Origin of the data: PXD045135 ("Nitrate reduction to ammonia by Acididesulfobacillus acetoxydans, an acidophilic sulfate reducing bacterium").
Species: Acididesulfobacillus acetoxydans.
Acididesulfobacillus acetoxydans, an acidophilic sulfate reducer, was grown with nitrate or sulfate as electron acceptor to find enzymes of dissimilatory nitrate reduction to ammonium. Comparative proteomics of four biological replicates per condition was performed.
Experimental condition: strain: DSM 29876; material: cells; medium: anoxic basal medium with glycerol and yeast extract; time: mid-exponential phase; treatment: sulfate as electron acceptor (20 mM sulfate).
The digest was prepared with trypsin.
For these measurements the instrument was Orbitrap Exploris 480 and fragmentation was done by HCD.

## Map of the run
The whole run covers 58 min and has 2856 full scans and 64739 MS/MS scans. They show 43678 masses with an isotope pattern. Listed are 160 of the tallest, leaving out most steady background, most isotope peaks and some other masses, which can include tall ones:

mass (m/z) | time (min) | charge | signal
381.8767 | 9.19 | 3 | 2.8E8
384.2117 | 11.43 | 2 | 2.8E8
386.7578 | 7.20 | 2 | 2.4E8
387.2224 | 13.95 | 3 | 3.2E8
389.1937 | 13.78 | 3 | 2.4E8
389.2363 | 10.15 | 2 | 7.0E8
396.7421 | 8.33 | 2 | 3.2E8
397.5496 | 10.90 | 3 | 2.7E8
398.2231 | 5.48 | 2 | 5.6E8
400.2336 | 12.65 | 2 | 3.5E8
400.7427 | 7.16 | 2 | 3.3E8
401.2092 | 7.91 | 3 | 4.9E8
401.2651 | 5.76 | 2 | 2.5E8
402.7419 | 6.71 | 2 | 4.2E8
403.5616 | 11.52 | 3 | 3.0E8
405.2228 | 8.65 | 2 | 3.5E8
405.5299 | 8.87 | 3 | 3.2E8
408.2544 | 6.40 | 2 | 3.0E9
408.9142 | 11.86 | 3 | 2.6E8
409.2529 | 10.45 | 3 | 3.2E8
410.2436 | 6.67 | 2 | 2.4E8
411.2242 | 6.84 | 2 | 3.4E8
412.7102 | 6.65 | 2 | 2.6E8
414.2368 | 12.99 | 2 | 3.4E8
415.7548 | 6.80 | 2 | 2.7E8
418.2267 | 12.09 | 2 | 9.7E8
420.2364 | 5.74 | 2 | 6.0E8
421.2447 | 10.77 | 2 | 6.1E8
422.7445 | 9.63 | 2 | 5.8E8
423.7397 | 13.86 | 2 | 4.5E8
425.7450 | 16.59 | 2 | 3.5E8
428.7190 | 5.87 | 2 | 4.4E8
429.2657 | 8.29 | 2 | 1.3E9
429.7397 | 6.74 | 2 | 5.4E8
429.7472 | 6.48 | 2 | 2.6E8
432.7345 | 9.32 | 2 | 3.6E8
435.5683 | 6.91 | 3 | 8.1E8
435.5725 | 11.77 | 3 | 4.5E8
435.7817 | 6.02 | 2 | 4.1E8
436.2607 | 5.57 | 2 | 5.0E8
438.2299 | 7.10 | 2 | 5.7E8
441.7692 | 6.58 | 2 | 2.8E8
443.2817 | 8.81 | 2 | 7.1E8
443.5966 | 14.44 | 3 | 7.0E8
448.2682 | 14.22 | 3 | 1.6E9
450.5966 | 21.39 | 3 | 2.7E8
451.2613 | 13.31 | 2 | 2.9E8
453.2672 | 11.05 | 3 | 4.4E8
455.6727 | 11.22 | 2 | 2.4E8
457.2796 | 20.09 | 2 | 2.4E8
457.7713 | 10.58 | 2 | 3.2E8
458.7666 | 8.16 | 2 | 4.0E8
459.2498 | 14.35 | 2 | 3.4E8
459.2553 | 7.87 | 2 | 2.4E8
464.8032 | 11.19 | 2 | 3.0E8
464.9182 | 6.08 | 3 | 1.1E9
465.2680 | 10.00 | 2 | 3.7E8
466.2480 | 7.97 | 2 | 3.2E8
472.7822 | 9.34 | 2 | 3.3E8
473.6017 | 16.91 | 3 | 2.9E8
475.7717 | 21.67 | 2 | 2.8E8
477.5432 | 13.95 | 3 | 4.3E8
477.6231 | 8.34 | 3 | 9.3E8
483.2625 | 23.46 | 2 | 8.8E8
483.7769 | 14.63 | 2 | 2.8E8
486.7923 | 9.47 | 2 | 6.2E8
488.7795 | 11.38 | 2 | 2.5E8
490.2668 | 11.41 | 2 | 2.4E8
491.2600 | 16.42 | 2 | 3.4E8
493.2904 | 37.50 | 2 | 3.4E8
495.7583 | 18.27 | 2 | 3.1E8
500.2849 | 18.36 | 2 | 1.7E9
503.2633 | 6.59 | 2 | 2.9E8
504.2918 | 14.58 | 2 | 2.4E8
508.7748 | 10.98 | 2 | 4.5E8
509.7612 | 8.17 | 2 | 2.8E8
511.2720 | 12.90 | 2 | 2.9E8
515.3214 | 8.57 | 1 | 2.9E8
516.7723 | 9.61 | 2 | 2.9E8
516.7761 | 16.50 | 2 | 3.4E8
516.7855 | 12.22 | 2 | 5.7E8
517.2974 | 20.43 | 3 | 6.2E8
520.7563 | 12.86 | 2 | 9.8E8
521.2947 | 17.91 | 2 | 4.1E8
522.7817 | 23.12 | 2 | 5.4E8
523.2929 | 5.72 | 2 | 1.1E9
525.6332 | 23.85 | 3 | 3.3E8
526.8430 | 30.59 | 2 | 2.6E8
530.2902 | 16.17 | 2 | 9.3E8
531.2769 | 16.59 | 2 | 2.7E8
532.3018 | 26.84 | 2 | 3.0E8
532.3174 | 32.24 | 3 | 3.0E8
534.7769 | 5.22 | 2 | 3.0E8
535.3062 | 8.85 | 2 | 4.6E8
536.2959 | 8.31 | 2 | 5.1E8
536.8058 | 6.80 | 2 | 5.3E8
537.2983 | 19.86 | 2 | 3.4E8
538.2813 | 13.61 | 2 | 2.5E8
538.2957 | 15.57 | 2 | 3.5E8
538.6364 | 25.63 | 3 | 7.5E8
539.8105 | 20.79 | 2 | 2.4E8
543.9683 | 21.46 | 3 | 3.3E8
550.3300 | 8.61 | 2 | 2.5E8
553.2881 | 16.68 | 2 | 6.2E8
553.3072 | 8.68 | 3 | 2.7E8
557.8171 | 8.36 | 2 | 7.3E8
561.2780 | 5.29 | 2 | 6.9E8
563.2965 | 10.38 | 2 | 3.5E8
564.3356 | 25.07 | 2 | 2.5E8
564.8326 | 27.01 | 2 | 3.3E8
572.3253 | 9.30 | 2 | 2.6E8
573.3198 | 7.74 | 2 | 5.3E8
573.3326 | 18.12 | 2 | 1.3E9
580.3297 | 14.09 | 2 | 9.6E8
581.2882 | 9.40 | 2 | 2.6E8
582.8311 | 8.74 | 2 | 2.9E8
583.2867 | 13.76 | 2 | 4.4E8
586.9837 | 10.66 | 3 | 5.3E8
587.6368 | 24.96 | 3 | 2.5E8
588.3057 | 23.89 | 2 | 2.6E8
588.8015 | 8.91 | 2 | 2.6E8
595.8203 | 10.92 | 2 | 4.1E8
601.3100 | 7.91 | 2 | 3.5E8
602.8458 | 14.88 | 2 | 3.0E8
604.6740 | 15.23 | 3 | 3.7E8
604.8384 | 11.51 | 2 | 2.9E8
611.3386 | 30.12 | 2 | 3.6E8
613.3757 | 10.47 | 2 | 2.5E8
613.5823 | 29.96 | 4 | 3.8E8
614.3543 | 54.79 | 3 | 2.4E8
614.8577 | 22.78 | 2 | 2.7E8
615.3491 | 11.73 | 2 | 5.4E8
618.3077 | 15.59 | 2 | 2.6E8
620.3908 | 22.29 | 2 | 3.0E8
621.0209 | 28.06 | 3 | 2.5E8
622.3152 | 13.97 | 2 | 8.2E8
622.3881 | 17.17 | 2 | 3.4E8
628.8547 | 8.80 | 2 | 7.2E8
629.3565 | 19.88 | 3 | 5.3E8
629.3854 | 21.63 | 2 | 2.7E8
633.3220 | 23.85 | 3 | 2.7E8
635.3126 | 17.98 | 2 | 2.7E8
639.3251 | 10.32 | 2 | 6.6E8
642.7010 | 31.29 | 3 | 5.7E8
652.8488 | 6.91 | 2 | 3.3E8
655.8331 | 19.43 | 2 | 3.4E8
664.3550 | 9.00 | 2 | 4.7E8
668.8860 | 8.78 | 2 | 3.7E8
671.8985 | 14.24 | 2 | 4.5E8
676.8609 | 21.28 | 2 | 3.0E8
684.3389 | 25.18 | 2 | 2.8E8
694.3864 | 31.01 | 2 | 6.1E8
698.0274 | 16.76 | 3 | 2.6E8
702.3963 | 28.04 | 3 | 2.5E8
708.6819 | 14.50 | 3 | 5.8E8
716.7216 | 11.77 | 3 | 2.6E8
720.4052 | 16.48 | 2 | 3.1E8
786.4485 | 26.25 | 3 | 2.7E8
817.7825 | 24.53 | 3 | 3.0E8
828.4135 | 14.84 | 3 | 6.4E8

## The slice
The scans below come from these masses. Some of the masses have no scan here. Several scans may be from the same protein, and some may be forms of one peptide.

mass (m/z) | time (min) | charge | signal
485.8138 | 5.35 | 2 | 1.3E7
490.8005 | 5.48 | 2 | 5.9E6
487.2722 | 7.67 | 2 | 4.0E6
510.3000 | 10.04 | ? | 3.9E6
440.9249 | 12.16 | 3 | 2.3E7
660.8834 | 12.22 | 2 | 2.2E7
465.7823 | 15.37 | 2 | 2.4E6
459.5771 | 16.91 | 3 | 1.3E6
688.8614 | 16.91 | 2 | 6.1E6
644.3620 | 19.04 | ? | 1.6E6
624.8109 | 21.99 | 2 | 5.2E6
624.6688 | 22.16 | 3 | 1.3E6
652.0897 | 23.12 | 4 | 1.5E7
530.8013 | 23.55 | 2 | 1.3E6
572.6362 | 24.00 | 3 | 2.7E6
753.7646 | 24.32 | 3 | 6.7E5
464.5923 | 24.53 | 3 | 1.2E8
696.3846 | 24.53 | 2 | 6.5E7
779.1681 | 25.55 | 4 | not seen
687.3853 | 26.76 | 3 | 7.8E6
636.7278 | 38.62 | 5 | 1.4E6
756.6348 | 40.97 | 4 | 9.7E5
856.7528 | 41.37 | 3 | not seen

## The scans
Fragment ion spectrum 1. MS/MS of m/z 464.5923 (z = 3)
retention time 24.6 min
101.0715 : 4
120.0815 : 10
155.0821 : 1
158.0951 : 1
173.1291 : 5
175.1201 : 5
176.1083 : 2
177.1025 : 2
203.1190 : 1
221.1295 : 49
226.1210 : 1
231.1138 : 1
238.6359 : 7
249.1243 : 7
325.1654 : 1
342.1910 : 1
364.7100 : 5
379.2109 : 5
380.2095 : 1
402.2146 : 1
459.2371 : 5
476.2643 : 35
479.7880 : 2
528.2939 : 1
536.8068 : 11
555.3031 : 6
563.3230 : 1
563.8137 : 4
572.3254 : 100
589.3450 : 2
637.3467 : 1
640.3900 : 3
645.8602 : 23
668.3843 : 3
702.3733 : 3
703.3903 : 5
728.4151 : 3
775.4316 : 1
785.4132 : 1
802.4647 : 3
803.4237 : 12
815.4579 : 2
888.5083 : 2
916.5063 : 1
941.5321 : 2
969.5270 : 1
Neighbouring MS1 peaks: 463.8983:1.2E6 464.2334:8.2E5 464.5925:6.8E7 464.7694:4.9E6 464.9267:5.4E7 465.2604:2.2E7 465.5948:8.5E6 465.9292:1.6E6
Peptide matches:
1. TFANRVNIPGFR 0.99
Assignments: 120.0815: imm. F, 155.0821: int. PG, 158.0951: y1-NH3, 175.1201: y1, 221.1295: a2, 231.1138: b2-H2O, 238.6359: y4 2+, 249.1243: b2, 342.1910: int. ANR, 379.2109: y3, 402.2146: b7 2+, 459.2371: y4-NH3, 476.2643: y4, 479.7880: y8 2+, 528.2939: y9-NH3 2+, 536.8068: y9 2+, 563.8137: y10-NH3 2+, 572.3254: y10 2+, 589.3450: y5, 637.3467: y11-NH3 2+, 645.8602: y11 2+, 703.3903: y6, 785.4132: b7-H2O, 802.4647: y7, 803.4237: b7, 888.5083: a8, 916.5063: b8, 941.5321: y8-NH3

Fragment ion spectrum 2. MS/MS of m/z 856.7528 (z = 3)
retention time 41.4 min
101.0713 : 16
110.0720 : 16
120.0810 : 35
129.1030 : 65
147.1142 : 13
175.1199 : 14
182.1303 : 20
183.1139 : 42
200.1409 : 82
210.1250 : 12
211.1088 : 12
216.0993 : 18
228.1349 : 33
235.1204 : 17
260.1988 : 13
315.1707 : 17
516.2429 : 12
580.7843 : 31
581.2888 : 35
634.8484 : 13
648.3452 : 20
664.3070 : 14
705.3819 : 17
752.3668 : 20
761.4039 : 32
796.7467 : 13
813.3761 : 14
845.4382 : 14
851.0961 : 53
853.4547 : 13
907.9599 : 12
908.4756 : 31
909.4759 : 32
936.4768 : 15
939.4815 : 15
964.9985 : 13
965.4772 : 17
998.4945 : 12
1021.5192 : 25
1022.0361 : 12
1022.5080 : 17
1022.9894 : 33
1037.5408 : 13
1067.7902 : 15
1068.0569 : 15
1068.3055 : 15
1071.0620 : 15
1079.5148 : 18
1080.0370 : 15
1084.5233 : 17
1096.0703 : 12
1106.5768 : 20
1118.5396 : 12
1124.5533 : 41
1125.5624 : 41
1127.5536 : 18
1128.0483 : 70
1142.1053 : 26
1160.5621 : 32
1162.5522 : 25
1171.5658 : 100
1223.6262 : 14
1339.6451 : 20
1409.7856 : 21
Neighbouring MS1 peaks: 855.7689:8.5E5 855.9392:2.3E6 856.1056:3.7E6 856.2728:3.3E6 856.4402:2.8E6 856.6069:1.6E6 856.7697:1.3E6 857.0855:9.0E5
Peptide matches:
1. QVSPLDDEFAKDVSEFGSLDELK 0.90
Assignments: 101.0713: a1, 120.0810: imm. F, 129.1030: y1-H2O, 147.1142: y1, 200.1409: a2, 210.1250: b2-H2O, 211.1088: b2-NH3, 228.1349: b2, 260.1988: y2, 315.1707: b3, 664.3070: b12-H2O 2+, 761.4039: y7, 851.0961: precursor-NH3 3+, 908.4756: y8, 909.4759: y8 isotope, 1037.5408: y9, 1084.5233: b10-H2O, 1118.5396: y20-H2O 2+, 1124.5533: y10, 1125.5624: y10 isotope, 1127.5536: y20 2+, 1162.5522: y21-NH3 2+, 1223.6262: y11

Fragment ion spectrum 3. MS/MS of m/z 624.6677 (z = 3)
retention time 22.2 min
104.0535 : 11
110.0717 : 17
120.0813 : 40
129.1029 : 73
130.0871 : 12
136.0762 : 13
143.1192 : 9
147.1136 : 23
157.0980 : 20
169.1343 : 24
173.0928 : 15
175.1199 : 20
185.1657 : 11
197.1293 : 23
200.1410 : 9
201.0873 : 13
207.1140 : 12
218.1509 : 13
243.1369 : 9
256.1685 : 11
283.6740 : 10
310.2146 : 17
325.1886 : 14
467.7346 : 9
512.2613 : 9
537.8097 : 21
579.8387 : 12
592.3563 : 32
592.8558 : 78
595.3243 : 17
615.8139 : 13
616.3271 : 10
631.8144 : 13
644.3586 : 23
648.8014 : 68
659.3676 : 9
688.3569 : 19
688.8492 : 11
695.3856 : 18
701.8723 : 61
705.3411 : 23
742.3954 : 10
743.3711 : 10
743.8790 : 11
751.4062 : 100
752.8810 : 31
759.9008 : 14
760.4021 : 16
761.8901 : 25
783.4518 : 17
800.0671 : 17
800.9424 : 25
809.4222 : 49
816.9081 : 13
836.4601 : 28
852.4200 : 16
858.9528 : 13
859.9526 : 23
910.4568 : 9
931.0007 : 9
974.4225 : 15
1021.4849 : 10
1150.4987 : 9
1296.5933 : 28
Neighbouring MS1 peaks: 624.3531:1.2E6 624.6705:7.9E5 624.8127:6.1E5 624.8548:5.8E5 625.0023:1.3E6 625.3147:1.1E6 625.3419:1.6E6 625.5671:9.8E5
Peptide matches:
1. EAAVVDESAVEAELKRR 0.90
Assignments: 173.0928: a2, 175.1199: y1, 201.0873: b2, 579.8387: y10 2+, 644.3586: y11 2+, 701.8723: y12 2+, 742.3954: y13-H2O 2+, 751.4062: y13 2+, 800.9424: y14 2+, 836.4601: y15 2+

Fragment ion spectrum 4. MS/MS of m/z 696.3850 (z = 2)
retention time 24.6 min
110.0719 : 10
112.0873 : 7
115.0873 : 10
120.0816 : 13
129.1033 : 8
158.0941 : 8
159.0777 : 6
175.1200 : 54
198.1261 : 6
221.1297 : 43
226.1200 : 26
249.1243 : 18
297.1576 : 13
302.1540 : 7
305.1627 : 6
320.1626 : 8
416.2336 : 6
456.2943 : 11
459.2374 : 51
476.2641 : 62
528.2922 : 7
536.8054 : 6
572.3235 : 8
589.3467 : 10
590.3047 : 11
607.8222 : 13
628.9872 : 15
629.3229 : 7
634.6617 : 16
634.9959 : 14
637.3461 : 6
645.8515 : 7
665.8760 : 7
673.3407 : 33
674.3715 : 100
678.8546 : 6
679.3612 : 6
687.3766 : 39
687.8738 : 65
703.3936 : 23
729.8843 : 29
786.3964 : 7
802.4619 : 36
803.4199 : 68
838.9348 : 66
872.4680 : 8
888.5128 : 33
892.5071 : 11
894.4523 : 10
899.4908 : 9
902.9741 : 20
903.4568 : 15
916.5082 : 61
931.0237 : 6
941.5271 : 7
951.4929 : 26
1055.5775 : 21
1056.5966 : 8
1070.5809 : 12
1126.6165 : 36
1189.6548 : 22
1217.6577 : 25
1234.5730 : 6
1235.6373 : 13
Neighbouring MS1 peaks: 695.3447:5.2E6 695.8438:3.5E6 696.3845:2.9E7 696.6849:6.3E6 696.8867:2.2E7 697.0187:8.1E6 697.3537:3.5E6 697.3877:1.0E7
The same neutral mass as scan 1, at another charge and at about the same time. Shared peaks include scan 1's b8, y1, y4, y5, y6, y7, y9 2+ and y10 2+.
Peptide matches:
1. TFANRVNIPGFR 0.99
Assignments: 112.0873: imm. R-NH3, 120.0816: imm. F, 158.0941: y1-NH3, 175.1200: y1, 221.1297: a2, 249.1243: b2, 302.1540: b3-H2O, 305.1627: y2-NH3, 320.1626: b3, 459.2374: y4-NH3, 476.2641: y4, 528.2922: y9-NH3 2+, 536.8054: y9 2+, 572.3235: y10 2+, 589.3467: y5, 590.3047: b5, 637.3461: y11-NH3 2+, 687.3766: precursor-H2O 2+, 687.8738: precursor-NH3 2+, 703.3936: y6, 786.3964: b7-NH3, 802.4619: y7, 803.4199: b7, 888.5128: a8, 916.5082: b8, 941.5271: y8-NH3, 1055.5775: y9-NH3, 1070.5809: b10, 1126.6165: y10-NH3, 1189.6548: a11, 1217.6577: b11

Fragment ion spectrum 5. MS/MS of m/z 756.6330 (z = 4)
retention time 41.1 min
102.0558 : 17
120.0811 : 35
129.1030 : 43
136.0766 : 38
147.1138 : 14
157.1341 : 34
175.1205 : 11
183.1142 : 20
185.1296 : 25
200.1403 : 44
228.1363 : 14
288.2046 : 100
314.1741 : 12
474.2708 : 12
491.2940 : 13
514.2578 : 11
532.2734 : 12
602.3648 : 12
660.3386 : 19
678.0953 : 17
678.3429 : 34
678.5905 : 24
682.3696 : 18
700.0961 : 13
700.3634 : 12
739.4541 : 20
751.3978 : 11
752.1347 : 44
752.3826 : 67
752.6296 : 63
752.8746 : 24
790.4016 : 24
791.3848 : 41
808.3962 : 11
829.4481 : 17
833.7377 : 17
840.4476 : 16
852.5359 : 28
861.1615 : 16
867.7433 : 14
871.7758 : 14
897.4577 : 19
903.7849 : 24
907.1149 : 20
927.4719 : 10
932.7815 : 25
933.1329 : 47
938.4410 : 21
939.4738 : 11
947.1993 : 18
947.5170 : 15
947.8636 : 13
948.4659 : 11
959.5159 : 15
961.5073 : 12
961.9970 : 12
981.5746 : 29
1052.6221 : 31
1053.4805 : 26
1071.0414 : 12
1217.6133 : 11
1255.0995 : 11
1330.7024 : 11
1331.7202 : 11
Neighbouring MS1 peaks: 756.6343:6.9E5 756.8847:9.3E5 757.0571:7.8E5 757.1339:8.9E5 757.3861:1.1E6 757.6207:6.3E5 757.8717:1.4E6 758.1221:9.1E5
Peptide matches:
1. QVSPLDDEFAKDVSEFGSLDELKADIR 0.90
Assignments: 102.0558: imm. E, 120.0811: imm. F, 175.1205: y1, 200.1403: a2, 228.1363: b2, 288.2046: y2, 474.2708: y4, 602.3648: y5, 678.0953: y24 4+, 678.3429: y24 4+ isotope, 678.5905: y24 4+ 2nd isotope, 682.3696: y12 2+, 752.1347: precursor-H2O 4+, 752.3826: precursor-NH3 4+, 752.6296: precursor-NH3 4+ isotope, 752.8746: precursor-NH3 4+ 2nd isotope, 790.4016: y14 2+, 833.7377: y22 3+, 897.4577: y16 2+, 903.7849: y24 3+, 932.7815: y25 3+, 959.5159: y8, 961.5073: y17 2+
Probable second peptide in the scan: AILREVGIEAYDFMQDAAQK, charge 3, m/z 756.72; its peaks: 147.1138: y1, 185.1296: b2, 532.2734: y5, 660.3386: y6, 739.4541: b7, 852.5359: b8, 938.4410: y8, 981.5746: b9, 1052.6221: b10, 1330.7024: b12

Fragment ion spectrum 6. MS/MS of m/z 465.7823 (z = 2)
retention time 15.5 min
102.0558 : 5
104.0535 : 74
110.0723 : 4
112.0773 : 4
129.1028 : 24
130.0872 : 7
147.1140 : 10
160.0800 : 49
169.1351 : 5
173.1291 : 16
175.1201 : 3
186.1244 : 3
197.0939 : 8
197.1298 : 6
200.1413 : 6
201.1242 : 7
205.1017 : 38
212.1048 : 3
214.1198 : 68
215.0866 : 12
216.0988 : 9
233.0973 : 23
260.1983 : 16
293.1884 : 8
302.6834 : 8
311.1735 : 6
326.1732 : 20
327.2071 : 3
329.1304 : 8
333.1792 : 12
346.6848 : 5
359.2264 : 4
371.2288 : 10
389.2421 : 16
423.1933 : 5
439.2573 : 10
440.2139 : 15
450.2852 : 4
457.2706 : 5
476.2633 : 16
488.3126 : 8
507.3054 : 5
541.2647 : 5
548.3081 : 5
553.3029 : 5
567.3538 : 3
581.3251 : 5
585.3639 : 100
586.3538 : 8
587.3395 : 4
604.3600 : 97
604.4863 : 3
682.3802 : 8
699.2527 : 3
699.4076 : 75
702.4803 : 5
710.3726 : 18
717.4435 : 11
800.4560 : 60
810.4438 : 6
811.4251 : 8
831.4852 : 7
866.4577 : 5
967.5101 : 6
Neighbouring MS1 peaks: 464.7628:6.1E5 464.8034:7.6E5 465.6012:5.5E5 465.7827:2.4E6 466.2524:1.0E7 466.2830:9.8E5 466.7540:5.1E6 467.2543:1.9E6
Peptide matches:
1. VNIPGFRK 0.99
Assignments: 129.1028: y1-H2O, 130.0872: y1-NH3, 147.1140: y1, 186.1244: a2, 197.0939: b2-NH3, 214.1198: b2, 302.6834: y5 2+, 327.2071: b3, 359.2264: y6 2+, 450.2852: y3, 457.2706: precursor-NH3 2+, 507.3054: y4, 587.3395: y5-NH3, 604.3600: y5, 717.4435: y6, 831.4852: y7
Probable second peptide in the scan: MTNPVELK, charge 2, m/z 466.25; its peaks: 233.0973: b2, 260.1983: y2, 389.2421: y3, 488.3126: y4, 585.3639: y5, 699.4076: y6, 800.4560: y7

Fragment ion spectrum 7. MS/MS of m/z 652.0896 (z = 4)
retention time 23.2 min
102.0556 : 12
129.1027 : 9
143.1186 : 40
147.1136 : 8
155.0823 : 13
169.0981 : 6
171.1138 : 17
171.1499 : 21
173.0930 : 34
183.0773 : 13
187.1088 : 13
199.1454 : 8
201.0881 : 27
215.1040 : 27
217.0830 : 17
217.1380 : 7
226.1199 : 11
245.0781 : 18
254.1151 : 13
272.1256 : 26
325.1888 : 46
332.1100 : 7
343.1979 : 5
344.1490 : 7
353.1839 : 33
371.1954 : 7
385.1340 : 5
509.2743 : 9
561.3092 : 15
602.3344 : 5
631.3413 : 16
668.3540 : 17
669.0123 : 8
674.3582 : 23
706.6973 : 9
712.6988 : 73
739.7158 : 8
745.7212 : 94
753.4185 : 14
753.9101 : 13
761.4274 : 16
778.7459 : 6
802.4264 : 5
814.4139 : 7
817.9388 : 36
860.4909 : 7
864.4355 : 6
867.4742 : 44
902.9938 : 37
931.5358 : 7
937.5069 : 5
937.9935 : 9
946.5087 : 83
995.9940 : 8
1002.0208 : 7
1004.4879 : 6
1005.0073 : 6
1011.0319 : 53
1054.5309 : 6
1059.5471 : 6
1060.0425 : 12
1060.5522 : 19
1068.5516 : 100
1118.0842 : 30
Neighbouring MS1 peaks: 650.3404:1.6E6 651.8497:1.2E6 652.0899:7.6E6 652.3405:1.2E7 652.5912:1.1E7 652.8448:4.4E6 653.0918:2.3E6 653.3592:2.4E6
Compared with scan 3, this peptide measures about 733.35 Da heavier. Shared peaks include scan 3's b2. Shifted by that mass, divided by the ion's charge: that scan's y10 2+ to 946.5087 (y16 2+ here), y11 2+ to 1011.0319 (y17 2+ here), y12 2+ to 1068.5516 (y18 2+ here), y13 2+ to 1118.0842 (y19 2+ here).
Peptide matches:
1. EAAVVDESAVEAELKRRQDQYAK 0.99
Assignments: 102.0556: a1, 129.1027: y1-H2O, 143.1186: int. AV-CO, 147.1136: y1, 171.1138: int. AV, 171.1499: int. VV-CO, 173.0930: a2, 183.0773: b2-H2O, 187.1088: int. VD-CO, 199.1454: int. VV, 201.0881: b2, 215.1040: int. VD, 217.0830: int. ES, 245.0781: int. DE, 254.1151: b3-H2O, 272.1256: b3, 332.1100: int. DES, 343.1979: a4, 344.1490: int. VDE, 353.1839: b4-H2O, 371.1954: b4, 509.2743: y4, 602.3344: y15 3+, 631.3413: y16 3+, 674.3582: y17 3+, 712.6988: y18 3+, 745.7212: y19 3+, 753.4185: y12 2+, 778.7459: y20 3+, 802.4264: y21 3+, 817.9388: y13 2+, 867.4742: y14 2+, 902.9938: y15 2+, 937.5069: y16-H2O 2+, 937.9935: y16-NH3 2+, 946.5087: y16 2+, 1002.0208: y17-H2O 2+, 1011.0319: y17 2+, 1059.5471: y18-H2O 2+, 1060.0425: y18-NH3 2+, 1060.5522: y18-NH3 2+ isotope, 1068.5516: y18 2+, 1118.0842: y19 2+

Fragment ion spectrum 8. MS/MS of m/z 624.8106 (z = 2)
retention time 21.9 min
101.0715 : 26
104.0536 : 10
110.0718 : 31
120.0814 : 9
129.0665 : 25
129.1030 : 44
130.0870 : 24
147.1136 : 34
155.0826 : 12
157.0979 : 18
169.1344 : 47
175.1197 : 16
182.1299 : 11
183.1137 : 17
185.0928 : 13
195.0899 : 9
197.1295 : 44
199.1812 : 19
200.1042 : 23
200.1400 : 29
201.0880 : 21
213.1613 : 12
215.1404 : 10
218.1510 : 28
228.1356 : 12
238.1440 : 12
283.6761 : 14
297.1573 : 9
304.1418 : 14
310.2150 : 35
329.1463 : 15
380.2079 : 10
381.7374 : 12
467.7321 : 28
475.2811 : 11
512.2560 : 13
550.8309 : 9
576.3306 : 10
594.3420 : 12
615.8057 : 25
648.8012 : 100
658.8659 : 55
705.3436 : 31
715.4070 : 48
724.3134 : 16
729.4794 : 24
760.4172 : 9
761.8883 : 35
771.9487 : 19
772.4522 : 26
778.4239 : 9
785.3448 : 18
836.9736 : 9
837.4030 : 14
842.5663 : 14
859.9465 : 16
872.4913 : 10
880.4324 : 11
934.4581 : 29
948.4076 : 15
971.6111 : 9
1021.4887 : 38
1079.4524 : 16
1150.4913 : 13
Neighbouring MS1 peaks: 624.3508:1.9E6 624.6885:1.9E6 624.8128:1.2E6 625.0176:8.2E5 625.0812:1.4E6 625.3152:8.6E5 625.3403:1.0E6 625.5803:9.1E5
Against scan 2, this peptide measures about 1319.63 Da lighter. The peaks in common include scan 2's b2 and y1. Moved by the same mass, divided by the ion's charge: scan 2's y20 2+ to 467.7321 (y8 2+ here).
Peptide matches:
1. QVSPLDDEFAK 0.99
Assignments: 101.0715: a1, 120.0814: imm. F, 129.1030: y1-H2O, 130.0870: y1-NH3, 147.1136: y1, 200.1400: a2, 218.1510: y2, 228.1356: b2, 297.1573: b3-H2O, 467.7321: y8 2+, 615.8057: precursor-H2O 2+, 724.3134: y6, 837.4030: y7, 934.4581: y8, 1021.4887: y9

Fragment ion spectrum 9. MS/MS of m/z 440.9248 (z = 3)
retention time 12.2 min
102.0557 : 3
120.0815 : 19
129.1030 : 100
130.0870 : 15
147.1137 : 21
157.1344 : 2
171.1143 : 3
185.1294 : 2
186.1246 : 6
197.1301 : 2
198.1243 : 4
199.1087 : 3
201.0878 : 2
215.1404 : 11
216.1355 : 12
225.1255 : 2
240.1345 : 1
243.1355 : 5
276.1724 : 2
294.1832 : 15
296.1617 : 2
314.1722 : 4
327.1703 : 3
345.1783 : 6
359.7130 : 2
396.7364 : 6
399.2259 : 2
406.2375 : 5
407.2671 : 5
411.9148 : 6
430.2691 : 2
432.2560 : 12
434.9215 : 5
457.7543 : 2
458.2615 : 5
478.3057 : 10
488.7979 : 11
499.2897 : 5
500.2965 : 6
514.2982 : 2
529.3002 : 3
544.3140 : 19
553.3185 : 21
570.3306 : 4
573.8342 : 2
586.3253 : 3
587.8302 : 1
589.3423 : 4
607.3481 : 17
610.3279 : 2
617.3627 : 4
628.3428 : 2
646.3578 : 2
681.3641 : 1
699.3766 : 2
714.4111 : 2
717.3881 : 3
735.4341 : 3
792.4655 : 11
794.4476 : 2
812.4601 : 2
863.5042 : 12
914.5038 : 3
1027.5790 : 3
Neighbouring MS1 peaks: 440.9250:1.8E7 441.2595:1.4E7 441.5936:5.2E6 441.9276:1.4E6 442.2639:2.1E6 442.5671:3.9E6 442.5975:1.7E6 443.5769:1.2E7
Peptide matches:
1. SKELAGKEALFK 0.99
Assignments: 102.0557: imm. E, 120.0815: imm. F, 129.1030: y1-H2O, 130.0870: y1-NH3, 147.1137: y1, 157.1344: int. LA-CO, 185.1294: int. LA, 186.1246: int. GK, 198.1243: b2-H2O, 199.1087: b2-NH3, 201.0878: int. EA, 215.1404: int. EL-CO, 216.1355: b2, 225.1255: int. EL-H2O, 243.1355: int. EL, 276.1724: y2-H2O, 294.1832: y2, 296.1617: int. ELA-H2O, 314.1722: int. ELA, 327.1703: b3-H2O, 345.1783: b3, 359.7130: y6-NH3 2+, 396.7364: y7 2+, 407.2671: y3, 411.9148: y11 3+, 430.2691: a4, 432.2560: y8 2+, 434.9215: precursor-H2O 3+, 457.7543: b9 2+, 458.2615: b4, 478.3057: y4, 488.7979: y9 2+, 514.2982: b10 2+, 529.3002: b5, 544.3140: y10-H2O 2+, 553.3185: y10 2+, 586.3253: b6, 587.8302: b11 2+, 589.3423: y5-H2O, 607.3481: y5, 617.3627: y11 2+, 714.4111: b7, 792.4655: y7, 863.5042: y8, 914.5038: b9, 1027.5790: b10

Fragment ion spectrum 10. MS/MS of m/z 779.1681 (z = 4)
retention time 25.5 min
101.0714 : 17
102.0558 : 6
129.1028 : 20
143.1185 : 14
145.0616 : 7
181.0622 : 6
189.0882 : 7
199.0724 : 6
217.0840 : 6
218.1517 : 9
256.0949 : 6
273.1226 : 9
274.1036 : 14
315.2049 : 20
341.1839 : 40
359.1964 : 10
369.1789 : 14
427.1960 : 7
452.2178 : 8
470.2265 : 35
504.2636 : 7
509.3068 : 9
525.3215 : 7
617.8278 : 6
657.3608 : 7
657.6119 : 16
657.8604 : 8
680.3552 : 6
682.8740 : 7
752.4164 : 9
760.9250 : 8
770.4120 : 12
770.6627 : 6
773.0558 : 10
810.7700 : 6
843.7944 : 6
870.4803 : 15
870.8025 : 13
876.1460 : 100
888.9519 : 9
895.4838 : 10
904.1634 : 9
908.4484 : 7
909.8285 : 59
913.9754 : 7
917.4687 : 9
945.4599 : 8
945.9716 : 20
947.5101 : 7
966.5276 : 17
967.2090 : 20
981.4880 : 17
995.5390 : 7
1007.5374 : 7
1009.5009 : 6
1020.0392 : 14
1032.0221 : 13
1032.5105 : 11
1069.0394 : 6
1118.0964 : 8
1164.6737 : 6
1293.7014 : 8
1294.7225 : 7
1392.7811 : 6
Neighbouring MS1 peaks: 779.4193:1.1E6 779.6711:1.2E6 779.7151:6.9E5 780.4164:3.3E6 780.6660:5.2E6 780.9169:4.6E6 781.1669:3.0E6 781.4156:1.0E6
Peptide matches:
1. ESGITPVDRPEVDVVQVEDGKELIYKAK 0.99
Assignments: 101.0714: imm. Q, 102.0558: a1, 129.1028: y1-H2O, 145.0616: int. SG, 189.0882: a2, 199.0724: b2-H2O, 217.0840: b2, 218.1517: y2, 256.0949: b3-H2O, 274.1036: b3, 359.1964: int. SGIT, 369.1789: b4-H2O, 470.2265: b5-H2O, 509.3068: y4, 525.3215: y9 2+, 752.4164: y13-NH3 2+, 760.9250: y13 2+, 810.7700: y21 3+, 843.7944: y22 3+, 876.1460: y23 3+, 909.8285: y24 3+, 947.5101: y25 3+, 966.5276: y26 3+, 995.5390: y27 3+, 1164.6737: y10, 1293.7014: y11, 1392.7811: y12

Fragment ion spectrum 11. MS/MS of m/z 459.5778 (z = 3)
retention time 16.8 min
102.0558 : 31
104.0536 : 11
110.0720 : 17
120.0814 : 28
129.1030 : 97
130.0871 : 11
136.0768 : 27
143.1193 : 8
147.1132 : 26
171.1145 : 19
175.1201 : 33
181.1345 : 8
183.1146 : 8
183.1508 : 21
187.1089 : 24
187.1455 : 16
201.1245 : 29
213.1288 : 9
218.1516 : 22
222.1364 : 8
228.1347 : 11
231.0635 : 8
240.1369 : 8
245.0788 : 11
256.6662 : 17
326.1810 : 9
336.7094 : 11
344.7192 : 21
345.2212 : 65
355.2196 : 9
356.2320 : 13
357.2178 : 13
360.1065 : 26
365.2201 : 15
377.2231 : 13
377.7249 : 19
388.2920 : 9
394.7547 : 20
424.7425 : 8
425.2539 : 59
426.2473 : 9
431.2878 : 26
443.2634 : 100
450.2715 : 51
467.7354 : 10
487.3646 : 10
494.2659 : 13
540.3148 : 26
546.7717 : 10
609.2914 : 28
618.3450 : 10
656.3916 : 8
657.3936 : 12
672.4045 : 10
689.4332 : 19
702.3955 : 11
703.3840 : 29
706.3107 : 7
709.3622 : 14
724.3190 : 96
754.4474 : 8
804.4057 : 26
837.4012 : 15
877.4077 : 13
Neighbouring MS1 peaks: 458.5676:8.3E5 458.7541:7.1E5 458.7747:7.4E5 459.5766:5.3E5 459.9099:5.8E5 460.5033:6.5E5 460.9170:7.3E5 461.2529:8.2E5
Compared with scan 8, the neutral mass is about 128.10 Da heavier. The peaks in common include that scan's y1, y2, y6, y7 and y8 2+. Shifted by that mass: that scan's b2 to 356.2320 (b3 here).
Peptide matches:
1. KQVSPLDDEFAK 0.99
Assignments: 102.0558: imm. E, 120.0814: imm. F, 129.1030: y1-H2O, 130.0871: y1-NH3, 147.1132: y1, 183.1146: y3 2+, 201.1245: y2-NH3, 213.1288: b4-H2O 2+, 218.1516: y2, 222.1364: b4 2+, 240.1369: b2-NH3, 356.2320: b3, 360.1065: int. DDE, 365.2201: y3, 425.2539: b4-H2O, 443.2634: b4, 467.7354: y8 2+, 494.2659: y4, 540.3148: b5, 609.2914: y5, 706.3107: y6-H2O, 724.3190: y6, 837.4012: y7

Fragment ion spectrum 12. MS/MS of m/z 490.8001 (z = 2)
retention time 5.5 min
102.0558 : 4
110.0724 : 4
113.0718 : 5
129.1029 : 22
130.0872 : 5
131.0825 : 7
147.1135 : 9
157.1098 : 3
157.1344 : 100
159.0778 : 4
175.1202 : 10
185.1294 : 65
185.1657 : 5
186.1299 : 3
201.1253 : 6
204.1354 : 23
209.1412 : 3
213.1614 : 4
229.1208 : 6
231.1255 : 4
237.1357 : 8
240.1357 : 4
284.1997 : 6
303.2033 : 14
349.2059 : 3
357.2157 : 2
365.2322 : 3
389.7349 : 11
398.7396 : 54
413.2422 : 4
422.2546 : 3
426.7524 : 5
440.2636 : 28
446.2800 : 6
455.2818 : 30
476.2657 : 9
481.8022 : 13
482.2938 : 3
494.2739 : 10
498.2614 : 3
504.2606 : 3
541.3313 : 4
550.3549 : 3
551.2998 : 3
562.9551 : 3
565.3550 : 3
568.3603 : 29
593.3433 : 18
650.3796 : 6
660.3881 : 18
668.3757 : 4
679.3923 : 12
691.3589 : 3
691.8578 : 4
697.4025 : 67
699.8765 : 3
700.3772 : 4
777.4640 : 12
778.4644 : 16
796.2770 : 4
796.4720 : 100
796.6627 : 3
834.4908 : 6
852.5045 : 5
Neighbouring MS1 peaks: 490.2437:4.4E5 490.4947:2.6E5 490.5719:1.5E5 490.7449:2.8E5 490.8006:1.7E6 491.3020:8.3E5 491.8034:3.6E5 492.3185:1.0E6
Peptide matches:
1. ALVEKHVGK 0.99
Assignments: 102.0558: imm. E, 110.0724: imm. H, 129.1029: y1-H2O, 130.0872: y1-NH3, 147.1135: y1, 157.1344: a2, 185.1294: b2, 185.1657: int. LV-CO, 201.1253: int. VE-CO, 204.1354: y2, 209.1412: int. HV-CO, 213.1614: int. LV, 229.1208: int. VE, 237.1357: int. HV, 284.1997: b3, 303.2033: y3, 349.2059: y6 2+, 357.2157: int. VEK, 365.2322: int. KHV, 389.7349: y7-H2O 2+, 398.7396: y7 2+, 413.2422: b4, 422.2546: y4-H2O, 440.2636: y4, 446.2800: y8-H2O 2+, 455.2818: y8 2+, 494.2739: int. VEKH, 568.3603: y5, 660.3881: b6-H2O, 679.3923: y6-H2O, 697.4025: y6, 777.4640: b7, 778.4644: y7-H2O, 796.4720: y7, 834.4908: b8

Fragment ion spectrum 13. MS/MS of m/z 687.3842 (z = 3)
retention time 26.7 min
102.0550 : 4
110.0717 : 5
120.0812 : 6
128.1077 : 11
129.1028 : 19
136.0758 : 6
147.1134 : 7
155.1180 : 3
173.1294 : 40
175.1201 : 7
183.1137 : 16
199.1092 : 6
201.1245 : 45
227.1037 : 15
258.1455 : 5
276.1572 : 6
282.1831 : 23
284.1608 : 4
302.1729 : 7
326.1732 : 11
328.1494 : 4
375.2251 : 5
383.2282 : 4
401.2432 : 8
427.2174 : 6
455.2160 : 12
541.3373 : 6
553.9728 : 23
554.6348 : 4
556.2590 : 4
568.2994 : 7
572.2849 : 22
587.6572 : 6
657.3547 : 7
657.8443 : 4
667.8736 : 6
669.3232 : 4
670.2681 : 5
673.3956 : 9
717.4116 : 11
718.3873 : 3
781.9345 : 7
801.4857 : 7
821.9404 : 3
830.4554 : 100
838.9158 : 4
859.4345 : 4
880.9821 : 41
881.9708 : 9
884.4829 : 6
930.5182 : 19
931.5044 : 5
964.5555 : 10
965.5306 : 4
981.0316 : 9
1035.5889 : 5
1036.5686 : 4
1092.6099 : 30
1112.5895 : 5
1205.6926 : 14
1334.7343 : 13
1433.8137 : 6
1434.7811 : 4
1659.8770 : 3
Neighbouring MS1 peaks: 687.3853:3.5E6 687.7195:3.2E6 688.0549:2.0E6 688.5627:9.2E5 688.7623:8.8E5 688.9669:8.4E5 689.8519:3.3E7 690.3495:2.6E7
Peptide matches:
1. VTVTPEVELGAYKGLQVEK 0.99
Assignments: 102.0550: imm. E, 129.1028: y1-H2O, 136.0758: imm. Y, 147.1134: y1, 173.1294: a2, 183.1137: b2-H2O, 199.1092: int. TP, 201.1245: b2, 227.1037: int. PE, 258.1455: y2-H2O, 276.1572: y2, 282.1831: b3-H2O, 284.1608: int. TVT-H2O, 302.1729: int. TVT, 326.1732: int. PEV, 328.1494: int. TPE, 375.2251: y3, 383.2282: b4-H2O, 401.2432: b4, 455.2160: int. PEVE, 568.2994: int. PEVEL, 587.6572: y16 3+, 667.8736: y12 2+, 673.3956: y6, 717.4116: y13 2+, 781.9345: y14 2+, 801.4857: y7, 821.9404: y15-NH3 2+, 830.4554: y15 2+, 880.9821: y16 2+, 884.4829: b17-NH3 2+, 930.5182: y17 2+, 964.5555: y8, 981.0316: y18 2+, 1035.5889: y9, 1092.6099: y10, 1205.6926: y11, 1334.7343: y12, 1433.8137: y13, 1659.8770: y15

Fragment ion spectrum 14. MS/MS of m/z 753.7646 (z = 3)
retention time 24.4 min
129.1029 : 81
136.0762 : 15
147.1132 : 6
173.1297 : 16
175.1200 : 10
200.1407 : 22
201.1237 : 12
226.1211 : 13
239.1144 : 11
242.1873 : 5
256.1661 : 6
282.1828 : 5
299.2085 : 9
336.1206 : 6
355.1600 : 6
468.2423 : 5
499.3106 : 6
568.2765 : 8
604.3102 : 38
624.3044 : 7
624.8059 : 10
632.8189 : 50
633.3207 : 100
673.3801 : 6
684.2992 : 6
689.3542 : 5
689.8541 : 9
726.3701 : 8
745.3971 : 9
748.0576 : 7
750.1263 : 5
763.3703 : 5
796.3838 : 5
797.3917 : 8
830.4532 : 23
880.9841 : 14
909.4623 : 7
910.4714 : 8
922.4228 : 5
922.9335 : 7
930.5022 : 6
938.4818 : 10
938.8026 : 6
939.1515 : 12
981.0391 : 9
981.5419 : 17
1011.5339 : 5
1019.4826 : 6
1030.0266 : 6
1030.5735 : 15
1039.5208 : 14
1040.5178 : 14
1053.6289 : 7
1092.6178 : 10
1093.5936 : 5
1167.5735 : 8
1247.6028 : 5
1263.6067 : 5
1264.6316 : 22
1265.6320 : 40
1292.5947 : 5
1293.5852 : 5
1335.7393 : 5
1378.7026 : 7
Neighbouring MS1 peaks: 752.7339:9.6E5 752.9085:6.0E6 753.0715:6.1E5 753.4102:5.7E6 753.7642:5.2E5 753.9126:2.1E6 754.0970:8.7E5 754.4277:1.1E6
Relative to scan 13, this peptide measures about 199.14 Da heavier. Recurring here: that scan's y1, y10, y15 2+, y16 2+, y17 2+ and y18 2+.
Peptide matches:
1. AKVTVTPEVELGAYKGLQVEK 0.90
Assignments: 129.1029: y1-H2O, 136.0762: imm. Y, 147.1132: y1, 200.1407: b2, 282.1828: b3-NH3, 299.2085: b3, 830.4532: y15 2+, 880.9841: y16 2+, 930.5022: y17 2+, 981.0391: y18 2+, 981.5419: y18 2+ isotope, 1030.5735: y19 2+, 1092.6178: y10

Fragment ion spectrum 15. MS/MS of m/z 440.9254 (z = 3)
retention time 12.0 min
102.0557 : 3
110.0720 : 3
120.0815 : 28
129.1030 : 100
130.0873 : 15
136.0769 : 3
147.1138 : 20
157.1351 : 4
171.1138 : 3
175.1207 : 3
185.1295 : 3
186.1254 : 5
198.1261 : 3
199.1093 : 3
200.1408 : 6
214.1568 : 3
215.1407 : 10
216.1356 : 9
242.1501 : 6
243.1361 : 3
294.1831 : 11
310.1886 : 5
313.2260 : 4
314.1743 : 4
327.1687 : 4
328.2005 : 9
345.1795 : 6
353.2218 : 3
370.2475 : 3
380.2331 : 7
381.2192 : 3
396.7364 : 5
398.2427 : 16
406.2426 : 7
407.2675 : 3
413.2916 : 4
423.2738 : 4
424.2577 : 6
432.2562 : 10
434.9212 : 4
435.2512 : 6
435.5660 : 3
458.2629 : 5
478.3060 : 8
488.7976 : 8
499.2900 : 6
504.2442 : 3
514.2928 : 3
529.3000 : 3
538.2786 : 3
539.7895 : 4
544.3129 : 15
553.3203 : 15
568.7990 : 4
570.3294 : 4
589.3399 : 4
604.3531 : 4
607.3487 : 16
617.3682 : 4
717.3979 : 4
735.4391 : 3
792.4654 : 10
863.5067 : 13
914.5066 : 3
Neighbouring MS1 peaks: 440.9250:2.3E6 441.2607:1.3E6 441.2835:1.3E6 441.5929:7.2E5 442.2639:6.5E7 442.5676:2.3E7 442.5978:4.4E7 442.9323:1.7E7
The same precursor as scan 9 and at about the same time. Shared peaks include scan 9's y5, y7, y7 2+, y8, y8 2+, y9 2+, y10 2+ and y11 2+.
Peptide matches:
1. SKELAGKEALFK 0.99
Assignments: 102.0557: imm. E, 120.0815: imm. F, 129.1030: y1-H2O, 130.0873: y1-NH3, 147.1138: y1, 157.1351: int. LA-CO, 185.1295: int. LA, 186.1254: int. GK, 198.1261: b2-H2O, 199.1093: b2-NH3, 215.1407: int. EL-CO, 216.1356: b2, 242.1501: int. LAG, 243.1361: int. EL, 294.1831: y2, 314.1743: int. ELA, 327.1687: b3-H2O, 345.1795: b3, 370.2475: int. LAGK, 396.7364: y7 2+, 407.2675: y3, 432.2562: y8 2+, 434.9212: precursor-H2O 3+, 435.2512: precursor-NH3 3+, 458.2629: b4, 478.3060: y4, 488.7976: y9 2+, 514.2928: b10 2+, 529.3000: b5, 544.3129: y10-H2O 2+, 553.3203: y10 2+, 589.3399: y5-H2O, 607.3487: y5, 617.3682: y11 2+, 735.4391: y6, 792.4654: y7, 863.5067: y8, 914.5066: b9

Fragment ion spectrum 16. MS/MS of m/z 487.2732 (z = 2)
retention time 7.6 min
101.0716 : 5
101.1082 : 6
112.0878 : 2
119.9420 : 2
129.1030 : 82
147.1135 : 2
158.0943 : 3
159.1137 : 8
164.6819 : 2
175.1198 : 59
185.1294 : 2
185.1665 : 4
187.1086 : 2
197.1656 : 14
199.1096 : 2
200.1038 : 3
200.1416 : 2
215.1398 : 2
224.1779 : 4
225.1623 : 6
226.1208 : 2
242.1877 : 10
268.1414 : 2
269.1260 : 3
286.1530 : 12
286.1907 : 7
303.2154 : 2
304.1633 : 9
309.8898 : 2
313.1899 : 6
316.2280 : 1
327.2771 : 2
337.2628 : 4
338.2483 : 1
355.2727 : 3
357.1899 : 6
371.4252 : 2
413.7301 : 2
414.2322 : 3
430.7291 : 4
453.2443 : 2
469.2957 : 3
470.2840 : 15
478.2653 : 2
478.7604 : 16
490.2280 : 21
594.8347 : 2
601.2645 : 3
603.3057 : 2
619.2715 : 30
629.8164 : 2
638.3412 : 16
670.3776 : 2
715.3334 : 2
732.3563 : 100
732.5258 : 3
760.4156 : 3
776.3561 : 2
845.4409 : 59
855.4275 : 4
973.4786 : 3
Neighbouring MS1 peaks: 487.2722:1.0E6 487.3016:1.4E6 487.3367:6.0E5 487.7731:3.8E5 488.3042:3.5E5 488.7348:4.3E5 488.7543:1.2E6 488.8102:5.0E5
Peptide matches:
1. KLLEGEER 0.99
Assignments: 101.1082: a1, 112.0878: imm. R-NH3, 158.0943: y1-NH3, 175.1198: y1, 224.1779: b2-H2O, 225.1623: b2-NH3, 242.1877: b2, 286.1530: y2-H2O, 304.1633: y2, 327.2771: a3, 337.2628: b3-H2O, 338.2483: b3-NH3, 355.2727: b3, 478.2653: precursor-H2O 2+, 478.7604: precursor-NH3 2+, 490.2280: y4, 601.2645: y5-H2O, 619.2715: y5, 670.3776: b6, 715.3334: y6-NH3, 732.3563: y6, 845.4409: y7

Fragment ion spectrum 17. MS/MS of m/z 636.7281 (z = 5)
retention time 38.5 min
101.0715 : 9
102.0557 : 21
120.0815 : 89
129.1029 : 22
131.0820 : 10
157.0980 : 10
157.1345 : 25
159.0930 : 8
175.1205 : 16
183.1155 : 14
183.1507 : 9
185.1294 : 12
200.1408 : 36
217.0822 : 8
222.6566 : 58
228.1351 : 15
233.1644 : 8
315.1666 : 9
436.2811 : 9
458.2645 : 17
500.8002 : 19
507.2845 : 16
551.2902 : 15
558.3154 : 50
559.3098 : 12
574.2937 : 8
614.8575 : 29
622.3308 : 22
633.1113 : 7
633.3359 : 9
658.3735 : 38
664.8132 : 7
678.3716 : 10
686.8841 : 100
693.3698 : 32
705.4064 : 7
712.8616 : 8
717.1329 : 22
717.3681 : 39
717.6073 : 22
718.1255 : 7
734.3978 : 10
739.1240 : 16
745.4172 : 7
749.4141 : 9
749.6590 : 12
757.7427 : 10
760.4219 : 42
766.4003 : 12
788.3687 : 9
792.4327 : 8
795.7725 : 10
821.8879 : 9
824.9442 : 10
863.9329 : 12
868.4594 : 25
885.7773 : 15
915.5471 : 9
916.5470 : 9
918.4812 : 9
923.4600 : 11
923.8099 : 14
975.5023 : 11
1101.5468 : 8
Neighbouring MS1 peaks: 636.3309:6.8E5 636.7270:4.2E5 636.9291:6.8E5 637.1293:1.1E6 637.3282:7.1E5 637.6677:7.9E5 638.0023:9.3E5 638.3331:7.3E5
Against scan 5, this peptide measures about 156.10 Da heavier. The peaks in common include that scan's b2 and y1. Moved by the same mass, divided by the ion's charge: that scan's y12 2+ to 760.4219 (y13 2+ here), y14 2+ to 868.4594 (y15 2+ here), y16 2+ to 975.5023 (y17 2+ here), y22 3+ to 885.7773 (y23 3+ here).
Peptide matches:
1. QVSPLDDEFAKDVSEFGSLDELKADIRR 0.99
Assignments: 101.0715: a1, 102.0557: imm. E, 120.0815: imm. F, 175.1205: y1, 200.1408: a2, 217.0822: int. SE, 222.6566: y3 2+, 228.1351: b2, 315.1666: b3, 436.2811: y7 2+, 458.2645: y12 3+, 500.8002: y8 2+, 507.2845: y13 3+, 558.3154: y9 2+, 614.8575: y10 2+, 622.3308: b6-H2O, 633.1113: precursor-H2O 5+, 658.3735: y11 2+, 664.8132: b12-NH3 2+, 678.3716: y12-NH3 2+, 686.8841: y12 2+, 693.3698: y18 3+, 760.4219: y13 2+, 821.8879: b15-H2O 2+, 824.9442: y14 2+, 868.4594: y15 2+, 885.7773: y23 3+, 923.4600: y24 3+, 975.5023: y17 2+

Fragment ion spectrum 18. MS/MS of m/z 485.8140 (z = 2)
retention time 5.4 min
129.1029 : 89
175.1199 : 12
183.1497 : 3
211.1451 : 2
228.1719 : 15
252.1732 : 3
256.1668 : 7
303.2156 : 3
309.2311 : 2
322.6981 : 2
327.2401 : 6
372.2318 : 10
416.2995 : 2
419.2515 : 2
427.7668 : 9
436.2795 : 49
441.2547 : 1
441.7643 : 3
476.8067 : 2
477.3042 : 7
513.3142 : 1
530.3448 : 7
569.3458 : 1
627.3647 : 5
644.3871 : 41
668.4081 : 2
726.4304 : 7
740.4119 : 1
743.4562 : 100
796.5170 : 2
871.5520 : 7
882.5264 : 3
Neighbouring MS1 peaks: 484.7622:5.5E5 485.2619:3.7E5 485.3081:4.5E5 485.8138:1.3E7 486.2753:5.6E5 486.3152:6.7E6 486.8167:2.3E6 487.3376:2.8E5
Peptide matches:
1. VKVNNIKR 0.99
Assignments: 175.1199: y1, 211.1451: b2-NH3, 228.1719: b2, 303.2156: y2, 309.2311: b3-H2O, 322.6981: y5 2+, 327.2401: b3, 372.2318: y6 2+, 416.2995: y3, 427.7668: y7-NH3 2+, 436.2795: y7 2+, 476.8067: precursor-H2O 2+, 477.3042: precursor-NH3 2+, 513.3142: y4-NH3, 530.3448: y4, 627.3647: y5-NH3, 644.3871: y5, 668.4081: b6, 726.4304: y6-NH3, 743.4562: y6, 871.5520: y7

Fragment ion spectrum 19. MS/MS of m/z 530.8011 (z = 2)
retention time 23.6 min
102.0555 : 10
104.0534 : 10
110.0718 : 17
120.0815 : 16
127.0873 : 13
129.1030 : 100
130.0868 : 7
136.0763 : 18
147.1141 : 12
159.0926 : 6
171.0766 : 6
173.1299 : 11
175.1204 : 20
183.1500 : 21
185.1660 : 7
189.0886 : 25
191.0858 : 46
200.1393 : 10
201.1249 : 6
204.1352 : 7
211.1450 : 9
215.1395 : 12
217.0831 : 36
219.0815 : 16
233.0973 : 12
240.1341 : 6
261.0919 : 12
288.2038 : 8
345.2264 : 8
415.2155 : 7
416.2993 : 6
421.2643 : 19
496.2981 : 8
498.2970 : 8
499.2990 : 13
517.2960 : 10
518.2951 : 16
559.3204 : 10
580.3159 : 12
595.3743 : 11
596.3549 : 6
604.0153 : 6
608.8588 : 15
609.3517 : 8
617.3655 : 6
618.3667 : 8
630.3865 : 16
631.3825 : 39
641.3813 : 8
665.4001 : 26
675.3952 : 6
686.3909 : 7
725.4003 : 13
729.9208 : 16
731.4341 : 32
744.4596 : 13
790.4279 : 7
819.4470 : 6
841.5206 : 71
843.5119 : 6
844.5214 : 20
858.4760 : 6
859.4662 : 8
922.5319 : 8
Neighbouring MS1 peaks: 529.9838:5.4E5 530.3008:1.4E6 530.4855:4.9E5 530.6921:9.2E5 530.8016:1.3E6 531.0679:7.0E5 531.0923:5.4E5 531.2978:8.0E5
Peptide matches:
1. SELTLEAIGK 0.99
Assignments: 102.0555: imm. E, 129.1030: y1-H2O, 130.0868: y1-NH3, 147.1141: y1, 189.0886: a2, 204.1352: y2, 217.0831: b2, 517.2960: y5, 630.3865: y6, 731.4341: y7, 844.5214: y8

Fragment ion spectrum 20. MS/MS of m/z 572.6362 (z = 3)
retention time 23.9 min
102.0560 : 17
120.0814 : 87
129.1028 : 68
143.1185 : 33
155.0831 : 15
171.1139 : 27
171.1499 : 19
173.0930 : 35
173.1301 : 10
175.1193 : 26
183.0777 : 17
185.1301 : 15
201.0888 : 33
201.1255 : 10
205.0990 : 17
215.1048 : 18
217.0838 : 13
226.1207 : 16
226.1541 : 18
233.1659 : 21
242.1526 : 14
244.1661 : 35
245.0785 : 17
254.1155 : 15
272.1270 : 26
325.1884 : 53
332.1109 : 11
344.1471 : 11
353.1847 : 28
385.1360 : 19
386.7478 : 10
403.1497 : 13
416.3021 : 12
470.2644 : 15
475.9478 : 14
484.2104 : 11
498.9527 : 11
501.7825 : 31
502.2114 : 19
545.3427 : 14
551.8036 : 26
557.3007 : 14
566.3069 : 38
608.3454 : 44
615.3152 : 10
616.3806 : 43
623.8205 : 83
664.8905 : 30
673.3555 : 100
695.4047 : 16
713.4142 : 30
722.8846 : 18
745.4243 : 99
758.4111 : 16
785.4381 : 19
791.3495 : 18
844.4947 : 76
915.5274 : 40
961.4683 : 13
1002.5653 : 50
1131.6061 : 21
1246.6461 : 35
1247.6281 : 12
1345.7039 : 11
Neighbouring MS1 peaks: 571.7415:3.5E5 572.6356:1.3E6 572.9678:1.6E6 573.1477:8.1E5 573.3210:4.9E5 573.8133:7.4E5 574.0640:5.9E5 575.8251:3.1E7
Compared with scan 3, this peptide measures about 156.09 Da lighter. Recurring here: scan 3's b2 and y1. Moved by the same mass, divided by the ion's charge: that scan's y10 2+ to 501.7825 (y9 2+ here), y11 2+ to 566.3069 (y10 2+ here), y12 2+ to 623.8205 (y11 2+ here), y13 2+ to 673.3555 (y12 2+ here), y14 2+ to 722.8846 (y13 2+ here).
Peptide matches:
1. EAAVVDESAVEAELKR 0.99
Assignments: 102.0560: a1, 143.1185: int. AV-CO, 171.1139: int. AV, 173.0930: a2, 175.1193: y1, 183.0777: b2-H2O, 201.0888: b2, 215.1048: int. VD, 217.0838: int. ES, 242.1526: int. AAV, 245.0785: int. DE, 254.1155: b3-H2O, 272.1270: b3, 332.1109: int. DES, 344.1471: int. VDE, 353.1847: b4-H2O, 403.1497: int. DESA, 416.3021: y3, 470.2644: b5, 501.7825: y9 2+, 545.3427: y4, 557.3007: y10-H2O 2+, 566.3069: y10 2+, 615.3152: y11-NH3 2+, 616.3806: y5, 623.8205: y11 2+, 673.3555: y12 2+, 722.8846: y13 2+, 745.4243: y6, 758.4111: y14 2+, 844.4947: y7, 915.5274: y8, 1002.5653: y9, 1131.6061: y10, 1246.6461: y11, 1345.7039: y12

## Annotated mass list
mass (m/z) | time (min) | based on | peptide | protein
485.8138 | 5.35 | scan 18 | VKVNNIKR | tig
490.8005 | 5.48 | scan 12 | ALVEKHVGK | tig
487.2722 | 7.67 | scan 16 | KLLEGEER | tig
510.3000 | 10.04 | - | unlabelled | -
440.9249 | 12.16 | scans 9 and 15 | SKELAGKEALFK | tig
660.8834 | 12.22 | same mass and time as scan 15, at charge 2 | SKELAGKEALFK | tig
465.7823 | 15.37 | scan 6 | VNIPGFRK | tig
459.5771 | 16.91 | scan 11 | KQVSPLDDEFAK | tig
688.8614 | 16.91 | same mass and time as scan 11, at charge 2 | KQVSPLDDEFAK | tig
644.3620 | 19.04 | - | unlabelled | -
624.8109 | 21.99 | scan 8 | QVSPLDDEFAK | tig
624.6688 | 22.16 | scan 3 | EAAVVDESAVEAELKRR | tig
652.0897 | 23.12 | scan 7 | EAAVVDESAVEAELKRRQDQYAK | tig
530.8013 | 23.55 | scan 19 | SELTLEAIGK | tig
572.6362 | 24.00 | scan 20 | EAAVVDESAVEAELKR | tig
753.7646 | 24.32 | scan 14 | AKVTVTPEVELGAYKGLQVEK | tig
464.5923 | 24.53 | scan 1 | TFANRVNIPGFR | tig
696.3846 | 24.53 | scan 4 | TFANRVNIPGFR | tig
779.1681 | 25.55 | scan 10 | ESGITPVDRPEVDVVQVEDGKELIYKAK | tig
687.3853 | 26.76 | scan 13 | VTVTPEVELGAYKGLQVEK | tig
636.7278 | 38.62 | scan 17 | QVSPLDDEFAKDVSEFGSLDELKADIRR | tig
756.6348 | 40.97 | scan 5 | QVSPLDDEFAKDVSEFGSLDELKADIR | tig
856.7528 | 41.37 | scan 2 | QVSPLDDEFAKDVSEFGSLDELK | tig

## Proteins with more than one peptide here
- Scans 1, 2, 3, 4, 5, 6, 7, 8, 9, 10, 11, 12, 13, 14, 15, 16, 17, 18, 19 and 20: 18 peptides of Trigger factor (tig, A0A8S0Y1G2). These scans cover residues 34-46, 52-60, 82-151, 225-281 and 358-367 of its 427 residues.